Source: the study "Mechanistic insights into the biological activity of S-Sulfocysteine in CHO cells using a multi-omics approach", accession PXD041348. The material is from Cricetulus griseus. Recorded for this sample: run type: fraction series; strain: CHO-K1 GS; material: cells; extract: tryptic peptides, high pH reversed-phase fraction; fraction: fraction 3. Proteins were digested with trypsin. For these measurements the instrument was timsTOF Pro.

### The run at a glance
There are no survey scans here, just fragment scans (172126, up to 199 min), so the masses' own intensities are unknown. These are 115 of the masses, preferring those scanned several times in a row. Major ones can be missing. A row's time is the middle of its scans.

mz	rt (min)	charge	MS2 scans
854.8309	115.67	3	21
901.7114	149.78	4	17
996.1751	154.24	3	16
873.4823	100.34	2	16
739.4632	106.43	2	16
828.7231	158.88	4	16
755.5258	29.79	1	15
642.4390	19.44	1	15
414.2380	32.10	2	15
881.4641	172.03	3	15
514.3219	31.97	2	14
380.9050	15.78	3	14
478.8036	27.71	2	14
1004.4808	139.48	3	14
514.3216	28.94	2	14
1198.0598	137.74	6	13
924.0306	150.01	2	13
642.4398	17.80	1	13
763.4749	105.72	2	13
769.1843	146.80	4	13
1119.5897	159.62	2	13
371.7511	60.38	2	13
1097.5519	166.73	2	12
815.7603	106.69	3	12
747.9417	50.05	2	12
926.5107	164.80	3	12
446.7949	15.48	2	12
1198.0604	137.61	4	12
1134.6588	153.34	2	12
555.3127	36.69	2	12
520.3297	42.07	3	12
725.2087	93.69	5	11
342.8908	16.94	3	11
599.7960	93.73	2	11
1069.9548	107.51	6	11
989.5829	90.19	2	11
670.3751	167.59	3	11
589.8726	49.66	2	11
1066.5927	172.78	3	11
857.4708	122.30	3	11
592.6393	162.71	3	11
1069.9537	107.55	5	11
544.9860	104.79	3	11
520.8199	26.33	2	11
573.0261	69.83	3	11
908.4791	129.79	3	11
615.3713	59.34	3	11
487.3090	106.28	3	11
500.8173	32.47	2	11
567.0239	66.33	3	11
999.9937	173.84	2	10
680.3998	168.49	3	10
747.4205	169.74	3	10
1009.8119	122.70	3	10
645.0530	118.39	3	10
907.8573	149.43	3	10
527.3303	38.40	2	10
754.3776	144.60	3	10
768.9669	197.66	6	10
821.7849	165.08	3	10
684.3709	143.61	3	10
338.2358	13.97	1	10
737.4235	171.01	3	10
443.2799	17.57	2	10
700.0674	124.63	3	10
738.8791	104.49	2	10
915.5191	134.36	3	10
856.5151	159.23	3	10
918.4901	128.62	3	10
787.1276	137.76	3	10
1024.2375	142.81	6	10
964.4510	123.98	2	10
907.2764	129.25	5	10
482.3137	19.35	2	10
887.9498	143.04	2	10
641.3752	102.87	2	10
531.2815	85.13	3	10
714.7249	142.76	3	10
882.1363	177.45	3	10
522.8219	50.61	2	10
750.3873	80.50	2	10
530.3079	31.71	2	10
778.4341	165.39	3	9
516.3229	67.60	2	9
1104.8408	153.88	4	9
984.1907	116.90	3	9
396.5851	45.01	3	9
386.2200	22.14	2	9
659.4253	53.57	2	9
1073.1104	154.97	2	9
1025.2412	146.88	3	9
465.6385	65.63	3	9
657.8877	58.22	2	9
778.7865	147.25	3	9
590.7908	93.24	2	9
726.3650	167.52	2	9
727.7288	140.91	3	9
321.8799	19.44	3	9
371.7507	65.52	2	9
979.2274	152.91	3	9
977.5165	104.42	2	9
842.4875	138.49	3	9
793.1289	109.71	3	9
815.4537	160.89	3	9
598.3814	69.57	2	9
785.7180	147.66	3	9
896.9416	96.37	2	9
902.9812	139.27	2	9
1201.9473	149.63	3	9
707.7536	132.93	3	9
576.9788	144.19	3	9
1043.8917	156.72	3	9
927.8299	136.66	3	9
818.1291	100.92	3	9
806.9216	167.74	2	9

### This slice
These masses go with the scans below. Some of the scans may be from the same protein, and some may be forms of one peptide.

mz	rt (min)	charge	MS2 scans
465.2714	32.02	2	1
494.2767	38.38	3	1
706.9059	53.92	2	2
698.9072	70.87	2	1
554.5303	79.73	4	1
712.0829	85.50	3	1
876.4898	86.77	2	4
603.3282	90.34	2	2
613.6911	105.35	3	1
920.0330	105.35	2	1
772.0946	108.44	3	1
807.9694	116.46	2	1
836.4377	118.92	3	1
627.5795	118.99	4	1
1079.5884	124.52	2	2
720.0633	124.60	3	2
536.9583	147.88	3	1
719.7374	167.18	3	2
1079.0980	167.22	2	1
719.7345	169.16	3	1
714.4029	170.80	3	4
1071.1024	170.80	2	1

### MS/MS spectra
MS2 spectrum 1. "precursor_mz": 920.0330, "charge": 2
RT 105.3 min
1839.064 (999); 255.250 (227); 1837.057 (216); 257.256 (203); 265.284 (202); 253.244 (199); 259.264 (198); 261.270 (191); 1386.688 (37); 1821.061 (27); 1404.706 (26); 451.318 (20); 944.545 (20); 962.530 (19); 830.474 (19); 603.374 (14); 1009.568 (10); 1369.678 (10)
Peptide call: [+304.2071]-AVQQVNAMIEK[+304.2071] (confidence 0.90)
Source protein: Deoxyhypusine synthase (Dhps, G3HCV7)
Peak identities:
p	1839.06
y1	451.32
b6	944.55
b3	603.37
y6	1009.57

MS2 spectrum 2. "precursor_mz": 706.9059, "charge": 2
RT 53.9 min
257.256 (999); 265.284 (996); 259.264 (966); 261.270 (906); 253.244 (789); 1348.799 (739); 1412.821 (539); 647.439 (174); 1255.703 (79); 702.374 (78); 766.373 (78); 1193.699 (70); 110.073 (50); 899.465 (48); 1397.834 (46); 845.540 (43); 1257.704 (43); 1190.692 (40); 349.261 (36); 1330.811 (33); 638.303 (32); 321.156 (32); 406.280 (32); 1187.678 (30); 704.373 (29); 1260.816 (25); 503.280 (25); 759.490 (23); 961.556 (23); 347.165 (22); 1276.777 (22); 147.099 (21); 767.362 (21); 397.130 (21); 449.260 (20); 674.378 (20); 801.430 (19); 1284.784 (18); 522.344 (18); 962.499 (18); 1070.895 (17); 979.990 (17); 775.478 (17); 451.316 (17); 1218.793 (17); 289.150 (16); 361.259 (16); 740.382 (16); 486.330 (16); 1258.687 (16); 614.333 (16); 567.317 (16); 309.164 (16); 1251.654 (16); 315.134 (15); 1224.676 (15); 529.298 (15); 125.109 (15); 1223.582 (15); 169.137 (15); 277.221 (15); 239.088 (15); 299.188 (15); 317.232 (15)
Peptide call: [+304.2071]-M[+15.9949]DAQPVK[+304.2071] (confidence 0.90)
Source protein: Deoxyhypusine synthase (Dhps, G3HCV7)
Peak identities:
y3	647.44
b4-CH4SO	702.37
b4	766.37
b3	638.30
y6	961.56
b6	962.50
y1	451.32

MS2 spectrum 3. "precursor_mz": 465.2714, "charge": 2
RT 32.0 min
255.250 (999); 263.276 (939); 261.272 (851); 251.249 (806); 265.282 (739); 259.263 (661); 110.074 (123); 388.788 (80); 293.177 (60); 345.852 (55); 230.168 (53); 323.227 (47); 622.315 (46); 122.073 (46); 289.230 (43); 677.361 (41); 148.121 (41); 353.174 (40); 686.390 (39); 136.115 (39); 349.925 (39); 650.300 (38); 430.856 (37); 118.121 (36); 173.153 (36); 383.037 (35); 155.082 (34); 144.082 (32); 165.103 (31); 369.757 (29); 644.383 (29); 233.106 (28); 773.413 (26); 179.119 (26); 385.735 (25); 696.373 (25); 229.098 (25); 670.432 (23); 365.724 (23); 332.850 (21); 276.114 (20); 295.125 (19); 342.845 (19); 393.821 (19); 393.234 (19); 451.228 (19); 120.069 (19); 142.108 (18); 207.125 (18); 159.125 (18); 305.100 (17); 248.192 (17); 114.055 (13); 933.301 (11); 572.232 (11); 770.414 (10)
Peptide call: no peptide assigned

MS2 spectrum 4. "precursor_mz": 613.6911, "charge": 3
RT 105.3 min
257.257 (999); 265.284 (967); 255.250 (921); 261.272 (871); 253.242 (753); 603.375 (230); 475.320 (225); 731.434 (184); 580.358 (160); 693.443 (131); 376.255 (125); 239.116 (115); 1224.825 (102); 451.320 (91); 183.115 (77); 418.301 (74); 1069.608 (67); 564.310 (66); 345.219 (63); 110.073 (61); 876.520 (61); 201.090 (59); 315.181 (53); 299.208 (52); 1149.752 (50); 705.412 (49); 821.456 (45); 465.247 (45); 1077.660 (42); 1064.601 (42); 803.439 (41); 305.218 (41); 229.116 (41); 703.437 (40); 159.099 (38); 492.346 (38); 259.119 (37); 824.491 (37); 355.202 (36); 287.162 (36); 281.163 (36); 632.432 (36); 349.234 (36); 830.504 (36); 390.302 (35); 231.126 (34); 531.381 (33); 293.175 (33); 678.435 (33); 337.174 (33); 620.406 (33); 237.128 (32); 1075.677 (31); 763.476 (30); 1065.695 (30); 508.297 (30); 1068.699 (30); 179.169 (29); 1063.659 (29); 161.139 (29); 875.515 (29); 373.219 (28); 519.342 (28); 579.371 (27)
Peptide call: [+304.2071]-AVQQVNAMIEK[+304.2071] (confidence 0.99)
Source protein: Deoxyhypusine synthase (Dhps, G3HCV7)
Peak identities:
b3	603.38
b2	475.32
b4	731.43
y2	580.36
y3	693.44
b1	376.26
y1	451.32
a4	703.44
y4	824.49
b5	830.50

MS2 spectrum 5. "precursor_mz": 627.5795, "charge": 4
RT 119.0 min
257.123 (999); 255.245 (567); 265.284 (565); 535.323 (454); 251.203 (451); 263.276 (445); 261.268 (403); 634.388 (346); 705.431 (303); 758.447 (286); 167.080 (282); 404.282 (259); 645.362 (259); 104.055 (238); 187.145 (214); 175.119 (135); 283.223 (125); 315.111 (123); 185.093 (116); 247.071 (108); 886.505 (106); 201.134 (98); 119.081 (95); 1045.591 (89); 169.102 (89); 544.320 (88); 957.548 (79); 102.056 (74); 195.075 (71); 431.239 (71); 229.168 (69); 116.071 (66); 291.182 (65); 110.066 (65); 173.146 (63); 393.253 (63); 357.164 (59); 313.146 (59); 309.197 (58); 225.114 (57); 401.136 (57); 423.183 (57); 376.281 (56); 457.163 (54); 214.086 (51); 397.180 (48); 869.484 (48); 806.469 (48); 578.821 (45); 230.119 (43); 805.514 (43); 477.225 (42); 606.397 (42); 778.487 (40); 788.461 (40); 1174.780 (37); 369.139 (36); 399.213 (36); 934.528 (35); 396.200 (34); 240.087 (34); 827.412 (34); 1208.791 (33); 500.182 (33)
Peptide call: [+304.2071]-VMVATQQEMNNAQLTLQQR (confidence 0.99)
Source protein: NADH dehydrogenase [ubiquinone] 1 beta subcomplex subunit 7 (Ndufb7, G3HD23)
Peak identities:
b2	535.32
b3	634.39
b4	705.43
y6	758.45
b1	404.28
y5	645.36
imm. M	104.06
y1	175.12
y7	886.51
y4	544.32
y8	957.55
imm. E	102.06
y3	431.24
a1	376.28
y7-NH3	869.48
b5	806.47
a3	606.40
b5-H2O	788.46
b6	934.53

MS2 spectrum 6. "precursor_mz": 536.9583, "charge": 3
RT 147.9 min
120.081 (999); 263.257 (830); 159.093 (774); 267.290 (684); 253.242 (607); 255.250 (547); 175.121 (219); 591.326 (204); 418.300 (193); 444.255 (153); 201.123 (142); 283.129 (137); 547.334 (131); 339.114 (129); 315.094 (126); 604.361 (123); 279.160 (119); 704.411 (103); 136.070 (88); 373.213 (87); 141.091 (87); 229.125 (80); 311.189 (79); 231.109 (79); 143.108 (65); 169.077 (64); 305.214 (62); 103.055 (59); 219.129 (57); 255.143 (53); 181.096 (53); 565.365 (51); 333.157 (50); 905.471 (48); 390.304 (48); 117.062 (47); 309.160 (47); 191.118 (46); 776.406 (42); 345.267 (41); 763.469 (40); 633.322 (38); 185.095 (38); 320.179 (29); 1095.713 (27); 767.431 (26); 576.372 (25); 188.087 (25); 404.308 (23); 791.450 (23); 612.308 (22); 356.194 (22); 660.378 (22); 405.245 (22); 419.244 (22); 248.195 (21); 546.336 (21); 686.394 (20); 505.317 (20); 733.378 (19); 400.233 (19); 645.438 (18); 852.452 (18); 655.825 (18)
Peptide call: [+304.2071]-LEGWDLFATPR (confidence 0.99)
Source protein: NADH dehydrogenase [ubiquinone] 1 alpha subcomplex subunit 11 (A0A8C2MZV8)
Peak identities:
imm. F	120.08
imm. W	159.09
y1	175.12
y5	591.33
b1	418.30
y4	444.26
b2	547.33
b3	604.36
y6	704.41
y3	373.21
intact tag	305.21
y2-NH3	255.14
b5	905.47
a1	390.30
a3	576.37
y3-NH3	356.19
y6-H2O	686.39

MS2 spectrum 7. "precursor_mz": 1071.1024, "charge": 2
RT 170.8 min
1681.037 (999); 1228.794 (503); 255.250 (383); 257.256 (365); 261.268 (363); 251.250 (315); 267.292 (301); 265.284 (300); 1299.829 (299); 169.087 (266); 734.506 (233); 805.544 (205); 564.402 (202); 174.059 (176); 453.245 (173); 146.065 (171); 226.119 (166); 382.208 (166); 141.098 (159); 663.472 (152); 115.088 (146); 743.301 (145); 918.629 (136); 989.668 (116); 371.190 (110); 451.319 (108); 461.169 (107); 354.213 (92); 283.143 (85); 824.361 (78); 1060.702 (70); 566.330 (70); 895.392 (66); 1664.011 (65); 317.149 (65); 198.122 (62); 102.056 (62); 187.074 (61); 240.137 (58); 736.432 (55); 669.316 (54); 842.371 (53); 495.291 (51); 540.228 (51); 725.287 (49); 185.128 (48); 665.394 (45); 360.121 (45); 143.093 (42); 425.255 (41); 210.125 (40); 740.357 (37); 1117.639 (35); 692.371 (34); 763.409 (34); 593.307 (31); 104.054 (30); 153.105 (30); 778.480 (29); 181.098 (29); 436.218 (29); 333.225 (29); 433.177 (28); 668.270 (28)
Peptide call: [+42.0106]-MEGTPQGVAPAAALAAVLK[+304.2071] (confidence 0.99)
Source protein: Deoxyhypusine synthase (Dhps, G3HCV7)
Peak identities:
y15	1681.04
y10	1228.79
y11	1299.83
y4	734.51
y5	805.54
y2	564.40
b1	174.06
internal-PQGVA	453.25
a1	146.07
internal-PQ	226.12
internal-PQGV	382.21
y3	663.47
b7	743.30
y6	918.63
y7	989.67
y1	451.32
b4	461.17
b8-H2O	824.36
y8	1060.70
b9-H2O	895.39
y15-NH3	1664.01
internal-PQ-CO	198.12
imm. E	102.06
b8	842.37
internal-PAAALA	495.29
b7-H2O	725.29
internal-AL	185.13
b3	360.12
imm. M	104.05
a4	433.18
b6-H2O	668.27

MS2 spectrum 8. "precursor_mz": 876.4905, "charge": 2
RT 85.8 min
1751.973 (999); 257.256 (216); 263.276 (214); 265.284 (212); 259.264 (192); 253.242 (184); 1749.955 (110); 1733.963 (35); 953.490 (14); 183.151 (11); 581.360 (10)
Peptide call: [+304.2071]-GPINLSNGDEK[+304.2071] (confidence 0.60); something unlisted (confidence 0.40)
Source protein: Golgi membrane protein 1 (LOC100772389, A0A8C2MS86), if the peptide is right
Peak identities:
p	1751.97
y6	953.49

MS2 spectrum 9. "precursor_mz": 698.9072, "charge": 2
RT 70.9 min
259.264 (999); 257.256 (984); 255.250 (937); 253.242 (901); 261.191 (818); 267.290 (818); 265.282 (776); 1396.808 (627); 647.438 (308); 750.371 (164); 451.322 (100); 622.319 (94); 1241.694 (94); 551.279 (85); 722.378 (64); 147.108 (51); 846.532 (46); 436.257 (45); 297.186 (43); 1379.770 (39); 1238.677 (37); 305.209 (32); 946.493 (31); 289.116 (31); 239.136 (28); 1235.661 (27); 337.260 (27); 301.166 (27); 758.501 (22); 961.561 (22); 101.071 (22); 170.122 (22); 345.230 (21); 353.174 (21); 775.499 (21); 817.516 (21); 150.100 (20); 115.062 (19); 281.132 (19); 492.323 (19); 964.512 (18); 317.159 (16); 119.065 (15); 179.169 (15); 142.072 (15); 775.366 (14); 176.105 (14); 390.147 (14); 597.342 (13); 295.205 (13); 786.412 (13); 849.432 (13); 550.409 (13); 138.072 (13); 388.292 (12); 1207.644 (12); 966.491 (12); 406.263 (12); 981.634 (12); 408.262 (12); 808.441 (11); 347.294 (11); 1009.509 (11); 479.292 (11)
Relative to scan 2, the neutral mass is about 16.00 Da lighter. The peaks in common include that scan's y1, y3 and y6. Moved by the same mass: scan 2's b3 to 622.32, b4 to 750.37, b6 to 946.49.
Peptide call: [+304.2071]-MDAQPVK[+304.2071] (confidence 0.90)
Source protein: Deoxyhypusine synthase (Dhps, G3HCV7)
Peak identities:
p	1396.81
y3	647.44
b4	750.37
y1	451.32
b3	622.32
b2	551.28
a4	722.38
y5	846.53
b1	436.26
b6	946.49
y6	961.56
imm. Q	101.07
y4	775.50
a1	408.26

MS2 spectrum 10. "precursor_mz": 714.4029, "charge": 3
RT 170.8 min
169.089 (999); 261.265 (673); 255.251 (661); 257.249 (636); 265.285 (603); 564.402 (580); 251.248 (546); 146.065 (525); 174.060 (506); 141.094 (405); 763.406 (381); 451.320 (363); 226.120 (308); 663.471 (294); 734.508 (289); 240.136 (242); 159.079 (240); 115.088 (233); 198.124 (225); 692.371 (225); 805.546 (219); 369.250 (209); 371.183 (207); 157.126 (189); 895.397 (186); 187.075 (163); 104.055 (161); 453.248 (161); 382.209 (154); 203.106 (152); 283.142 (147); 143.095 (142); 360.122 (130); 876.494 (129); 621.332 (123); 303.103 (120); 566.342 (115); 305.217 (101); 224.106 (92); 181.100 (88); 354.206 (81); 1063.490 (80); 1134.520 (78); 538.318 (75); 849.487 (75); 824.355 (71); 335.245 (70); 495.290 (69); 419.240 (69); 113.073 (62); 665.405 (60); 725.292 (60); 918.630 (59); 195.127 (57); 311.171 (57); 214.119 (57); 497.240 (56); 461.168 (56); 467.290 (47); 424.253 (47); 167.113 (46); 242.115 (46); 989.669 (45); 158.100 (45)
The same neutral mass as scan 7, at another charge and at about the same time. The peaks in common include that scan's b4, y1, y2, y3, y4, y5, y6 and y7.
Peptide call: [+42.0106]-MEGTPQGVAPAAALAAVLK[+304.2071] (confidence 0.99)
Source protein: Deoxyhypusine synthase (Dhps, G3HCV7)
Peak identities:
y2	564.40
a1	146.07
b1	174.06
y1	451.32
y3	663.47
y4	734.51
internal-APA	240.14
y5	805.55
b9-H2O	895.40
imm. M	104.06
internal-PQGVA	453.25
internal-PQGV	382.21
internal-PQG	283.14
b3	360.12
b2	303.10
intact tag	305.22
b11-H2O	1063.49
b12-H2O	1134.52
b8-H2O	824.36
internal-PAAALA	495.29
b7-H2O	725.29
y6	918.63
internal-APAA	311.17
internal-AAA	214.12
b4	461.17
internal-PAAAL	424.25
y7	989.67

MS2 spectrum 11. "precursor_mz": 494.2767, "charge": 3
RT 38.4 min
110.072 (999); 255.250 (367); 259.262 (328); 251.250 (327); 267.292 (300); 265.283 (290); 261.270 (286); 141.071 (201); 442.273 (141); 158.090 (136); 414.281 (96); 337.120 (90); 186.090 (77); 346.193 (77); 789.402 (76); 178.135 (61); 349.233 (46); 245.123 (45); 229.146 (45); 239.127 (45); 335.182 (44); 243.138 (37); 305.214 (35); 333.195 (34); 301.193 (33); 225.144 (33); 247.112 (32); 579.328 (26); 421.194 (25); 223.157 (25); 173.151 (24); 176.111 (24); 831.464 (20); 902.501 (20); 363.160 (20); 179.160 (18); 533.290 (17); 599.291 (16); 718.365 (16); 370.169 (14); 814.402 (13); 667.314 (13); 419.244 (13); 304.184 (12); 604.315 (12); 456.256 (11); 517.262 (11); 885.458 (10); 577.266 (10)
Peptide call: [+304.2071]-HHIANANLMR (confidence 0.99)
Source protein: Deoxyhypusine synthase (Dhps, G3HCV7)
Peak identities:
imm. H	110.07
b1	442.27
y1-NH3	158.09
a1	414.28
y7	789.40
intact tag	305.21
b2	579.33
y8	902.50
y4	533.29
y6	718.37
y3	419.24
y5	604.32
y8-NH3	885.46

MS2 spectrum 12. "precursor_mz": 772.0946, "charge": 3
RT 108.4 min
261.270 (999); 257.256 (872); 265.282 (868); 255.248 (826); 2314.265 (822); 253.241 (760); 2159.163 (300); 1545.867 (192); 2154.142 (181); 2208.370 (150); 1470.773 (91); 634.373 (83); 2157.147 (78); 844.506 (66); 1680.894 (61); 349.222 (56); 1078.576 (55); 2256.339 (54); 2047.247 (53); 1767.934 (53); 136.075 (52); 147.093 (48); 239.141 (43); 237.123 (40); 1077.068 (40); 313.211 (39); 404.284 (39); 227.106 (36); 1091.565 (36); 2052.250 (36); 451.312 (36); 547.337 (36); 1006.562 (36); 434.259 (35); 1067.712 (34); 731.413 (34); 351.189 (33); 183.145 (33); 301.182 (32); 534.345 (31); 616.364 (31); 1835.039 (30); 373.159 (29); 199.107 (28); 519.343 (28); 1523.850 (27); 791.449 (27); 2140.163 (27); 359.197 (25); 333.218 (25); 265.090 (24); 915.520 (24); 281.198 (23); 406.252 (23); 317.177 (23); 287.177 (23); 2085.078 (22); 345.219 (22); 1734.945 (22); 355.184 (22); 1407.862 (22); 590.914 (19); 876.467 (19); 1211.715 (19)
Peptide call: [+304.2071]-ELSPLPEC[+57.0215]YLSNK[+304.2071]R (confidence 0.90)
Source protein: Fat storage-inducing transmembrane protein 2 (Fitm2, G3I0T0)
Peak identities:
p	2314.27
y9	1470.77
b3	634.37
b5	844.51
y11	1680.89
y12	1767.93
imm. Y	136.08
b2	547.34
b1	434.26
b4	731.41
b3-H2O	616.36
a2	519.34
b13	2140.16

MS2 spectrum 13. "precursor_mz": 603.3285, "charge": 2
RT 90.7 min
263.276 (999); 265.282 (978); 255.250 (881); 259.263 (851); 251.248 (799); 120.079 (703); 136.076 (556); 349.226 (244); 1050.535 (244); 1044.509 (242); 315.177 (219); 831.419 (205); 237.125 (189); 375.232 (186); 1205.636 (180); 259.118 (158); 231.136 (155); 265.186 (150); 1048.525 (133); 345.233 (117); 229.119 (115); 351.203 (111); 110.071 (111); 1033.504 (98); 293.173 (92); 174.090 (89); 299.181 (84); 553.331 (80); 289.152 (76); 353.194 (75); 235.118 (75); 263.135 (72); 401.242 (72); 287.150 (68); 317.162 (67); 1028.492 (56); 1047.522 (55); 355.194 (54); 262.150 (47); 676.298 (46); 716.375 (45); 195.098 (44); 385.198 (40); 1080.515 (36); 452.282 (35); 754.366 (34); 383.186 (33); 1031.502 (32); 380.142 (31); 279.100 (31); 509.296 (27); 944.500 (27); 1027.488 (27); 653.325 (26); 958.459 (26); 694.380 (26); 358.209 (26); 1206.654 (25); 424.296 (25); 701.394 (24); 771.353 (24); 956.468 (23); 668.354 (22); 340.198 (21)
Peptide call: [+304.2071]-FTYDLSR (confidence 0.85); something unlisted (confidence 0.15)
Source protein: Golgi membrane protein 1 (LOC100772389, A0A8C2MS86)
Peak identities:
imm. F	120.08
imm. Y	136.08
b4	831.42
y4-NH3++	237.13
y3	375.23
b2	553.33
y2	262.15
b1	452.28
y6	754.37
internal-TYD	380.14
b5	944.50
y5	653.33
y3-NH3	358.21

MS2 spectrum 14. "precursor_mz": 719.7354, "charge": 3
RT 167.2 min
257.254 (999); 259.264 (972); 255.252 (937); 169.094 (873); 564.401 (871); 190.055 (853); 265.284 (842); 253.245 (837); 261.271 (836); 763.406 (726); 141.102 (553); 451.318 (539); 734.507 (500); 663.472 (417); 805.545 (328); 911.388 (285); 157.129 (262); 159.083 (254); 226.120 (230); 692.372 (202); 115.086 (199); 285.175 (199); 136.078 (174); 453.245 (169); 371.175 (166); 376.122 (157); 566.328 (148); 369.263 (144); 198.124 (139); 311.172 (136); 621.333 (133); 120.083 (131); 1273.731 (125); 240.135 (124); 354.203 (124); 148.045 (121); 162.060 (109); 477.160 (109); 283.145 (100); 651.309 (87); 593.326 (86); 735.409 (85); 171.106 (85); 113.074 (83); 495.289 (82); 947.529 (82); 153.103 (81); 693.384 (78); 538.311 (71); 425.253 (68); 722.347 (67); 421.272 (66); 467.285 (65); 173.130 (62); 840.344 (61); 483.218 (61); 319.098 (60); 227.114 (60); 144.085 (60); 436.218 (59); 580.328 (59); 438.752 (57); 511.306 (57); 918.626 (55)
Against scan 7, this peptide measures about 15.99 Da heavier. The peaks in common include that scan's y1, y2, y3, y4, y5 and y6. Shifted by that mass: scan 7's b1 to 190.06, b3 to 376.12, b4 to 477.16.
Peptide call: [+42.0106]-M[+15.9949]EGTPQGVAPAAALAAVLK[+304.2071] (confidence 0.99)
Source protein: Deoxyhypusine synthase (Dhps, G3HCV7)
Peak identities:
y2	564.40
b1	190.06
y1	451.32
y4	734.51
y3	663.47
y5	805.55
b9-H2O	911.39
internal-PQGVA	453.25
b3	376.12
internal-APAA	311.17
internal-APA	240.14
a1	162.06
b4	477.16
internal-PAAALA	495.29
b8-H2O	840.34
b2	319.10
y6	918.63

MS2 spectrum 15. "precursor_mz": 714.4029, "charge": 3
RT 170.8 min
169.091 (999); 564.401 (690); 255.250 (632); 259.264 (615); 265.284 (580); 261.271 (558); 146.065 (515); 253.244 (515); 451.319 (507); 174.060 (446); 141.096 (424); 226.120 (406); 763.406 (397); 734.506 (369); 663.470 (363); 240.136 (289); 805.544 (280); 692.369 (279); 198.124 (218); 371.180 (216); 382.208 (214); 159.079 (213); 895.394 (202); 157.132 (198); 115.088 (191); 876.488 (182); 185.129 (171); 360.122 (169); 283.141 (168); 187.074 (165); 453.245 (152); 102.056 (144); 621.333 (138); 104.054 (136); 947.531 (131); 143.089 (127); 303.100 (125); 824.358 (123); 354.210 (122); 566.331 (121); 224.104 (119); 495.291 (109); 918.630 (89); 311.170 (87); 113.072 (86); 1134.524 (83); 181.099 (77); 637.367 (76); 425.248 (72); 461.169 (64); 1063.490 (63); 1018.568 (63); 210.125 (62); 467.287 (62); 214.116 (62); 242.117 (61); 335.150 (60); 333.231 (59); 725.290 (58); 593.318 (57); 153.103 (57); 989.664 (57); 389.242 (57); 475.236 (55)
Same precursor as scan 10 and at about the same time. The peaks in common include scan 10's b4, y1, y2, y3, y4, y5, y6 and y7.
Peptide call: [+42.0106]-MEGTPQGVAPAAALAAVLK[+304.2071] (confidence 0.99)
Source protein: Deoxyhypusine synthase (Dhps, G3HCV7)
Peak identities:
y2	564.40
a1	146.07
y1	451.32
b1	174.06
y4	734.51
y3	663.47
y5	805.54
internal-PQGV	382.21
b9-H2O	895.39
b3	360.12
internal-PQG	283.14
internal-PQGVA	453.25
imm. E	102.06
imm. M	104.05
b2	303.10
b8-H2O	824.36
internal-PAAALA	495.29
y6	918.63
internal-APAA	311.17
b12-H2O	1134.52
b4	461.17
b11-H2O	1063.49
internal-AAA	214.12
b7-H2O	725.29
y7	989.66

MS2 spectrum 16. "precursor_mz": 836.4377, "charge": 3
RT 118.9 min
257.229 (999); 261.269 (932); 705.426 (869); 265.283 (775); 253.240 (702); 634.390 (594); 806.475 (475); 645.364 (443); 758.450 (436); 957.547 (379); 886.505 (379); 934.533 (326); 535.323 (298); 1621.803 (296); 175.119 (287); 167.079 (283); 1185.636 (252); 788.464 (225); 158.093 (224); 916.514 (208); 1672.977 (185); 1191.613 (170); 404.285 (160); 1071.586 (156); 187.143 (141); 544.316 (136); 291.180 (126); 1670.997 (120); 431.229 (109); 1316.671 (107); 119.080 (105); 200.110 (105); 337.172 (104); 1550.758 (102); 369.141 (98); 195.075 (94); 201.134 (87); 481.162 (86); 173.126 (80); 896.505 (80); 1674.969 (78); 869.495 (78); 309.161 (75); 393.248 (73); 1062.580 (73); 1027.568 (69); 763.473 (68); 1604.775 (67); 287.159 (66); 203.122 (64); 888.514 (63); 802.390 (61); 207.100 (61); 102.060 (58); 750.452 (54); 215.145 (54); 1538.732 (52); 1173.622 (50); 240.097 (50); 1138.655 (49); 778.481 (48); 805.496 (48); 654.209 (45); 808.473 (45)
Same neutral mass as scan 5, in a different charge state and at about the same time. The peaks in common include that scan's b6, y1, y3, y4, y5, y6, y7 and y8.
Peptide call: [+304.2071]-VMVATQQEMNNAQLTLQQR (confidence 0.99)
Source protein: NADH dehydrogenase [ubiquinone] 1 beta subcomplex subunit 7 (Ndufb7, G3HD23)
Peak identities:
b4	705.43
b3	634.39
b5	806.48
y5	645.36
y6	758.45
y8	957.55
y7	886.51
b6	934.53
b2	535.32
b12	1621.80
y1	175.12
y10	1185.64
b5-H2O	788.46
y1-NH3	158.09
b6-H2O	916.51
b1	404.29
y9	1071.59
y4	544.32
y3	431.23
y11	1316.67
b11	1550.76
y7-NH3	869.50
b7	1062.58
b12-NH3	1604.78
b8-H2O	1173.62
a5	778.48

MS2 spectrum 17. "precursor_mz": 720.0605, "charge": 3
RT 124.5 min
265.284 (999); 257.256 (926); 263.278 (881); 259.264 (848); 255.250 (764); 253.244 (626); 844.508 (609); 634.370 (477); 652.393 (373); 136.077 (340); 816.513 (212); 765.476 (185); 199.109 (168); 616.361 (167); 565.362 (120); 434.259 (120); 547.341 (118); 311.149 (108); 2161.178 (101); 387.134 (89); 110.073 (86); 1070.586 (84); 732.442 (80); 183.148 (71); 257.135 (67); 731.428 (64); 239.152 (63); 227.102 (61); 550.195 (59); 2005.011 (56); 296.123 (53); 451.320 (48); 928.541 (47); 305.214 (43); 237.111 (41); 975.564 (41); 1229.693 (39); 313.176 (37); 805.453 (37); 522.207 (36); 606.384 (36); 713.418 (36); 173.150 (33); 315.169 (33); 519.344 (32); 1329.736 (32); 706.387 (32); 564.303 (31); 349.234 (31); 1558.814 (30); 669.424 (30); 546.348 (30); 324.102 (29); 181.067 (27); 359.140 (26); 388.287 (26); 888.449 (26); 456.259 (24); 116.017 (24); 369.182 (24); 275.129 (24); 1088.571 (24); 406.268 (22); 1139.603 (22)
Relative to scan 12, this peptide measures about 156.10 Da lighter. Shared peaks include scan 12's b1, b2, b3, b4 and b5.
Peptide call: [+304.2071]-ELSPLPEC[+57.0215]YLSNK[+304.2071] (confidence 0.99)
Source protein: Fat storage-inducing transmembrane protein 2 (Fitm2, G3I0T0)
Peak identities:
b5	844.51
b3	634.37
y3	652.39
imm. Y	136.08
a5	816.51
y4	765.48
b3-H2O	616.36
y2	565.36
b1	434.26
b2	547.34
internal-PEC[+57.0215]	387.13
b4	731.43
internal-PEC[+57.0215]Y	550.20
y1	451.32
y5	928.54
intact tag	305.21
a3	606.38
b4-H2O	713.42
a2	519.34
y5-NH3++	456.26
y6	1088.57

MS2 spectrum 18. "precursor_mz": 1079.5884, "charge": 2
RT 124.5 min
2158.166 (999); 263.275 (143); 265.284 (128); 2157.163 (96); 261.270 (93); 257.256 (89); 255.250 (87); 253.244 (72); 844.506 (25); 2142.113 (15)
Peptide call: [+304.2071]-ELSPLPEC[+57.0215]YLSNK[+304.2071] (confidence 0.60); something unlisted (confidence 0.40)
Source protein: Fat storage-inducing transmembrane protein 2 (Fitm2, G3I0T0), if the peptide is right
Peak identities:
p	2158.17
b5	844.51

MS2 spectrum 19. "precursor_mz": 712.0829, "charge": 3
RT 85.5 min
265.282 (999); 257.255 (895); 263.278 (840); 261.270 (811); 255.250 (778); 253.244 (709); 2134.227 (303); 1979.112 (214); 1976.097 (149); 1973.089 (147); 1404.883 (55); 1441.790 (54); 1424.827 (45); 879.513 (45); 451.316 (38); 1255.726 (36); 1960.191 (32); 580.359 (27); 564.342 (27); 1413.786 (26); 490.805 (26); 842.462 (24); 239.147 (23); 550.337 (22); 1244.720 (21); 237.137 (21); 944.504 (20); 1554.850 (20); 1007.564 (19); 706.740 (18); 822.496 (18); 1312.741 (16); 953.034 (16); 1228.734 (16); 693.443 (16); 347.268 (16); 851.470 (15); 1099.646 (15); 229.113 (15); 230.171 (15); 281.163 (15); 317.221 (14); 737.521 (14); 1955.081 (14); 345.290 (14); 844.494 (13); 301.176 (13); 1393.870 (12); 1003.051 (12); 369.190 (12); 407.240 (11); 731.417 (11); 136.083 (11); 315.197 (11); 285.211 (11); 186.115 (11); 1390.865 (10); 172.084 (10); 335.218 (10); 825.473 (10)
Peptide call: [+304.2071]-K[+304.2071]NEFQGELEK[+304.2071] (confidence 0.90)
Source protein: Golgi membrane protein 1 (LOC100772389, A0A8C2MS86)
Peak identities:
p	2134.23
b7	1441.79
y5	879.51
y1	451.32
b5	1255.73
y2	580.36
b4++	564.34
a7	1413.79
b3++	490.81
b9++	842.46
b8	1554.85
y6	1007.56
y4	822.50
b6	1312.74
y3	693.44
b1	737.52

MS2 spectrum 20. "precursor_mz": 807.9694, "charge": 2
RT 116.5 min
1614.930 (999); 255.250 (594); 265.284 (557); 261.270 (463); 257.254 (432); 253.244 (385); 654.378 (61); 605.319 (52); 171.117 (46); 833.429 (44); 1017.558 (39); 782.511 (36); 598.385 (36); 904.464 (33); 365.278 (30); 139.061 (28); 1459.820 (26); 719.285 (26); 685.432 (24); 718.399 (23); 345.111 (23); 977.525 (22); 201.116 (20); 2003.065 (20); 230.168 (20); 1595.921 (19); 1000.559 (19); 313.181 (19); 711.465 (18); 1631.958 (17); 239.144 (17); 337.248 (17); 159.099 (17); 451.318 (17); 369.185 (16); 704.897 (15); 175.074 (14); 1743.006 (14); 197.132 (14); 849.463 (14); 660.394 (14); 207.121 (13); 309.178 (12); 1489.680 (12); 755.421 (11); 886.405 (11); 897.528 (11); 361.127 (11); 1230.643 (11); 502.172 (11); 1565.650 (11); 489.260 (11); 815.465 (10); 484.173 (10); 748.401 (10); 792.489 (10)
Peptide call: [+304.2071]-QGDIDAIFK[+304.2071] (confidence 0.85); something unlisted (confidence 0.15)
Source protein: Eukaryotic translation initiation factor 4H (Eif4h, A0A8C2QC29)
Peak identities:
p	1614.93
b3	605.32
b5	833.43
b7	1017.56
y4	782.51
y2	598.39
b6	904.46
b4	718.40
y3	711.47
y1	451.32
y5	897.53

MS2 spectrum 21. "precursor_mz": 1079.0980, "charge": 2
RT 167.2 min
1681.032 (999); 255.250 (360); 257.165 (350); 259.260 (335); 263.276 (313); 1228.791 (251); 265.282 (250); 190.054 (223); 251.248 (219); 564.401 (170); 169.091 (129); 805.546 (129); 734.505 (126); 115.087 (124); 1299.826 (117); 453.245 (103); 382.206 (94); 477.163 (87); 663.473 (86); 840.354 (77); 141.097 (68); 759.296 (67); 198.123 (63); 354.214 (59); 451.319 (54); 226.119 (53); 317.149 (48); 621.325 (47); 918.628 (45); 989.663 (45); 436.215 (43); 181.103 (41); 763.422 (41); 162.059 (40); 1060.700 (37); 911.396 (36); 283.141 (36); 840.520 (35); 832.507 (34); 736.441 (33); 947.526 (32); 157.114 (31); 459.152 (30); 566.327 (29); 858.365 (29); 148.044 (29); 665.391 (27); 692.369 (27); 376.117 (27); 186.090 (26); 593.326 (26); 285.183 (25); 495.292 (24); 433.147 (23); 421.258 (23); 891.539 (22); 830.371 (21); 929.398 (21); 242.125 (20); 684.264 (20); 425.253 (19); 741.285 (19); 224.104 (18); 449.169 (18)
Same neutral mass as scan 14, at another charge and at about the same time. Recurring here: scan 14's b3, b4, y1, y2, y3, y4, y5 and y6.
Peptide call: [+42.0106]-M[+15.9949]EGTPQGVAPAAALAAVLK[+304.2071] (confidence 0.99)
Source protein: Deoxyhypusine synthase (Dhps, G3HCV7)
Peak identities:
y15	1681.03
y10	1228.79
b1	190.05
y2	564.40
y5	805.55
y4	734.51
y11	1299.83
internal-PQGVA	453.25
internal-PQGV	382.21
b4	477.16
y3	663.47
b8-H2O	840.35
b7	759.30
internal-PQ-CO	198.12
y1	451.32
internal-PQ	226.12
y6	918.63
y7	989.66
a1	162.06
y8	1060.70
b9-H2O	911.40
internal-PQG	283.14
y15-NH3++	832.51
b4-H2O	459.15
b8	858.37
b3	376.12
internal-PAAALA	495.29
y16++	891.54
a8	830.37
b9	929.40
b6-H2O	684.26
b7-H2O	741.29
a4	449.17

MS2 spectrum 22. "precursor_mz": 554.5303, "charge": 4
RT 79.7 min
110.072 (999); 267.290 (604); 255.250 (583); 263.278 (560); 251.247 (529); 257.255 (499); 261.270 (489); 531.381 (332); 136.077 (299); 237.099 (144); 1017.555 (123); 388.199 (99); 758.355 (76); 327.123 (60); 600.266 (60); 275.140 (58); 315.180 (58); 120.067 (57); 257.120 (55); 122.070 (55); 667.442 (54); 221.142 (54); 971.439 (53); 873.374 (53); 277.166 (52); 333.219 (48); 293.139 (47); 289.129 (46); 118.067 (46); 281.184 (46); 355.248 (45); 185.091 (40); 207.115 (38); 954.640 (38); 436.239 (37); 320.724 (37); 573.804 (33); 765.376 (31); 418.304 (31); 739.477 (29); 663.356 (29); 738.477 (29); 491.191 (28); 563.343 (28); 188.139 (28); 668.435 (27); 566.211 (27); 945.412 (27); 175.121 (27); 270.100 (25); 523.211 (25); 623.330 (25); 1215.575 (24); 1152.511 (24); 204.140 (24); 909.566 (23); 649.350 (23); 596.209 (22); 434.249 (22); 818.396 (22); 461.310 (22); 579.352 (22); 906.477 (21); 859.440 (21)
Peptide call: [+304.2071]-LLHAYDEVPDGTQC[+57.0215]HR (confidence 0.99)
Source protein: NADH dehydrogenase [ubiquinone] 1 alpha subcomplex subunit 11 (A0A8C2MZV8)
Peak identities:
imm. H	110.07
b2	531.38
imm. Y	136.08
b6	1017.56
y4	600.27
y7	873.37
b7++	573.80
b1	418.30
b4	739.48
b3	668.44
y1	175.12

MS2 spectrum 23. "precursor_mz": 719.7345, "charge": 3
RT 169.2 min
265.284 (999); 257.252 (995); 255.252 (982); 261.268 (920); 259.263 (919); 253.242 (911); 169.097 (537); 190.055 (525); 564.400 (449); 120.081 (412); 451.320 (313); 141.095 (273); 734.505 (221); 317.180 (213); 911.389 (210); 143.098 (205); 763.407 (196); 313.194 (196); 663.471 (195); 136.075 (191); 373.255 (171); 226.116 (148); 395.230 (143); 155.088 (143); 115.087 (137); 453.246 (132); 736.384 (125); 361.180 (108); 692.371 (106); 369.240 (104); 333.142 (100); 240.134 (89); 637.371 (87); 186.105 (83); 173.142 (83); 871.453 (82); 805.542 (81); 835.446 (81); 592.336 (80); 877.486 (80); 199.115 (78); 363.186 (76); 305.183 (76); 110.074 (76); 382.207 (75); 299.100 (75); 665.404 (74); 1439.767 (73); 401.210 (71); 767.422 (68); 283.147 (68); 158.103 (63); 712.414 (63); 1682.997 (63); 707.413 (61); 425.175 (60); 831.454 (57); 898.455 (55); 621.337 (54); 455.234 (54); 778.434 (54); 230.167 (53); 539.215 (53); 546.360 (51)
Same neutral mass as scan 21, at another charge, but 2 min later. Recurring here: scan 21's b1, y1, y2, y3, y4 and y5.
Peptide call: [+42.0106]-M[+15.9949]EGTPQGVAPAAALAAVLK[+304.2071] (confidence 0.90)
Source protein: Deoxyhypusine synthase (Dhps, G3HCV7)
Peak identities:
b1	190.06
y2	564.40
y1	451.32
y4	734.51
b9-H2O	911.39
y3	663.47
y5	805.54

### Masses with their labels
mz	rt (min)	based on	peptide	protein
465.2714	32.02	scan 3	unknown	-
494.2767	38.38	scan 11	[+304.2071]-HHIANANLMR	Dhps
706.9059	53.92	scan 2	[+304.2071]-M[+15.9949]DAQPVK[+304.2071]	Dhps
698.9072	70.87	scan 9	[+304.2071]-MDAQPVK[+304.2071]	Dhps
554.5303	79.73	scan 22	[+304.2071]-LLHAYDEVPDGTQC[+57.0215]HR	NADH dehydrogenase [ubiquinone] 1 alpha subcomplex subunit 11 (A0A8C2MZV8)
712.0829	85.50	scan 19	[+304.2071]-K[+304.2071]NEFQGELEK[+304.2071]	Golgi membrane protein 1 (A0A8C2MS86)
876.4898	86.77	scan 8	[+304.2071]-GPINLSNGDEK[+304.2071] (uncertain)	Golgi membrane protein 1 (A0A8C2MS86), if the peptide is right
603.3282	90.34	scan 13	[+304.2071]-FTYDLSR	Golgi membrane protein 1 (A0A8C2MS86)
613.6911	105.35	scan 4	[+304.2071]-AVQQVNAMIEK[+304.2071]	Dhps
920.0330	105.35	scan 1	[+304.2071]-AVQQVNAMIEK[+304.2071]	Dhps
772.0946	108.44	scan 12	[+304.2071]-ELSPLPEC[+57.0215]YLSNK[+304.2071]R	Fitm2
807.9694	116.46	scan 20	[+304.2071]-QGDIDAIFK[+304.2071]	Eif4h
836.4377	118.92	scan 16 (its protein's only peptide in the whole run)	[+304.2071]-VMVATQQEMNNAQLTLQQR	Ndufb7 (rests on one peptide)
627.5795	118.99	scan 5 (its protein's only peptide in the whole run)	[+304.2071]-VMVATQQEMNNAQLTLQQR	Ndufb7 (rests on one peptide)
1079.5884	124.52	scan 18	[+304.2071]-ELSPLPEC[+57.0215]YLSNK[+304.2071] (uncertain)	Fitm2, if the peptide is right
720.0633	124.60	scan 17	[+304.2071]-ELSPLPEC[+57.0215]YLSNK[+304.2071]	Fitm2
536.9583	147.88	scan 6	[+304.2071]-LEGWDLFATPR	NADH dehydrogenase [ubiquinone] 1 alpha subcomplex subunit 11 (A0A8C2MZV8)
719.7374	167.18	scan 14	[+42.0106]-M[+15.9949]EGTPQGVAPAAALAAVLK[+304.2071]	Dhps
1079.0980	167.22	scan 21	[+42.0106]-M[+15.9949]EGTPQGVAPAAALAAVLK[+304.2071]	Dhps
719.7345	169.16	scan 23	[+42.0106]-M[+15.9949]EGTPQGVAPAAALAAVLK[+304.2071]	Dhps
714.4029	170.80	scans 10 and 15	[+42.0106]-MEGTPQGVAPAAALAAVLK[+304.2071]	Dhps
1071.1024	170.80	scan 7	[+42.0106]-MEGTPQGVAPAAALAAVLK[+304.2071]	Dhps

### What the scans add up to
- Scans 1, 2, 4, 7, 9, 10, 11, 14, 15, 21 and 23: 4 peptides of Deoxyhypusine synthase (Dhps, G3HCV7). These scans cover residues 1-19, 62-72, 288-297 and 332-338 of its 369 residues.
- Scans 6 and 22: 2 peptides of NADH dehydrogenase [ubiquinone] 1 alpha subcomplex subunit 11 (A0A8C2MZV8). These scans cover residues 7-22 and 132-142 of its 143 residues.
- Scans 12 and 17: 2 peptides of Fat storage-inducing transmembrane protein 2 (Fitm2, G3I0T0). These scans cover residues 40-53 of its 262 residues. Scan 18 may belong here too.
- Scans 13 and 19: 2 peptides of Golgi membrane protein 1 (LOC100772389, A0A8C2MS86). These scans cover residues 67-76 and 152-158 of its 393 residues. Scan 8 may belong here too.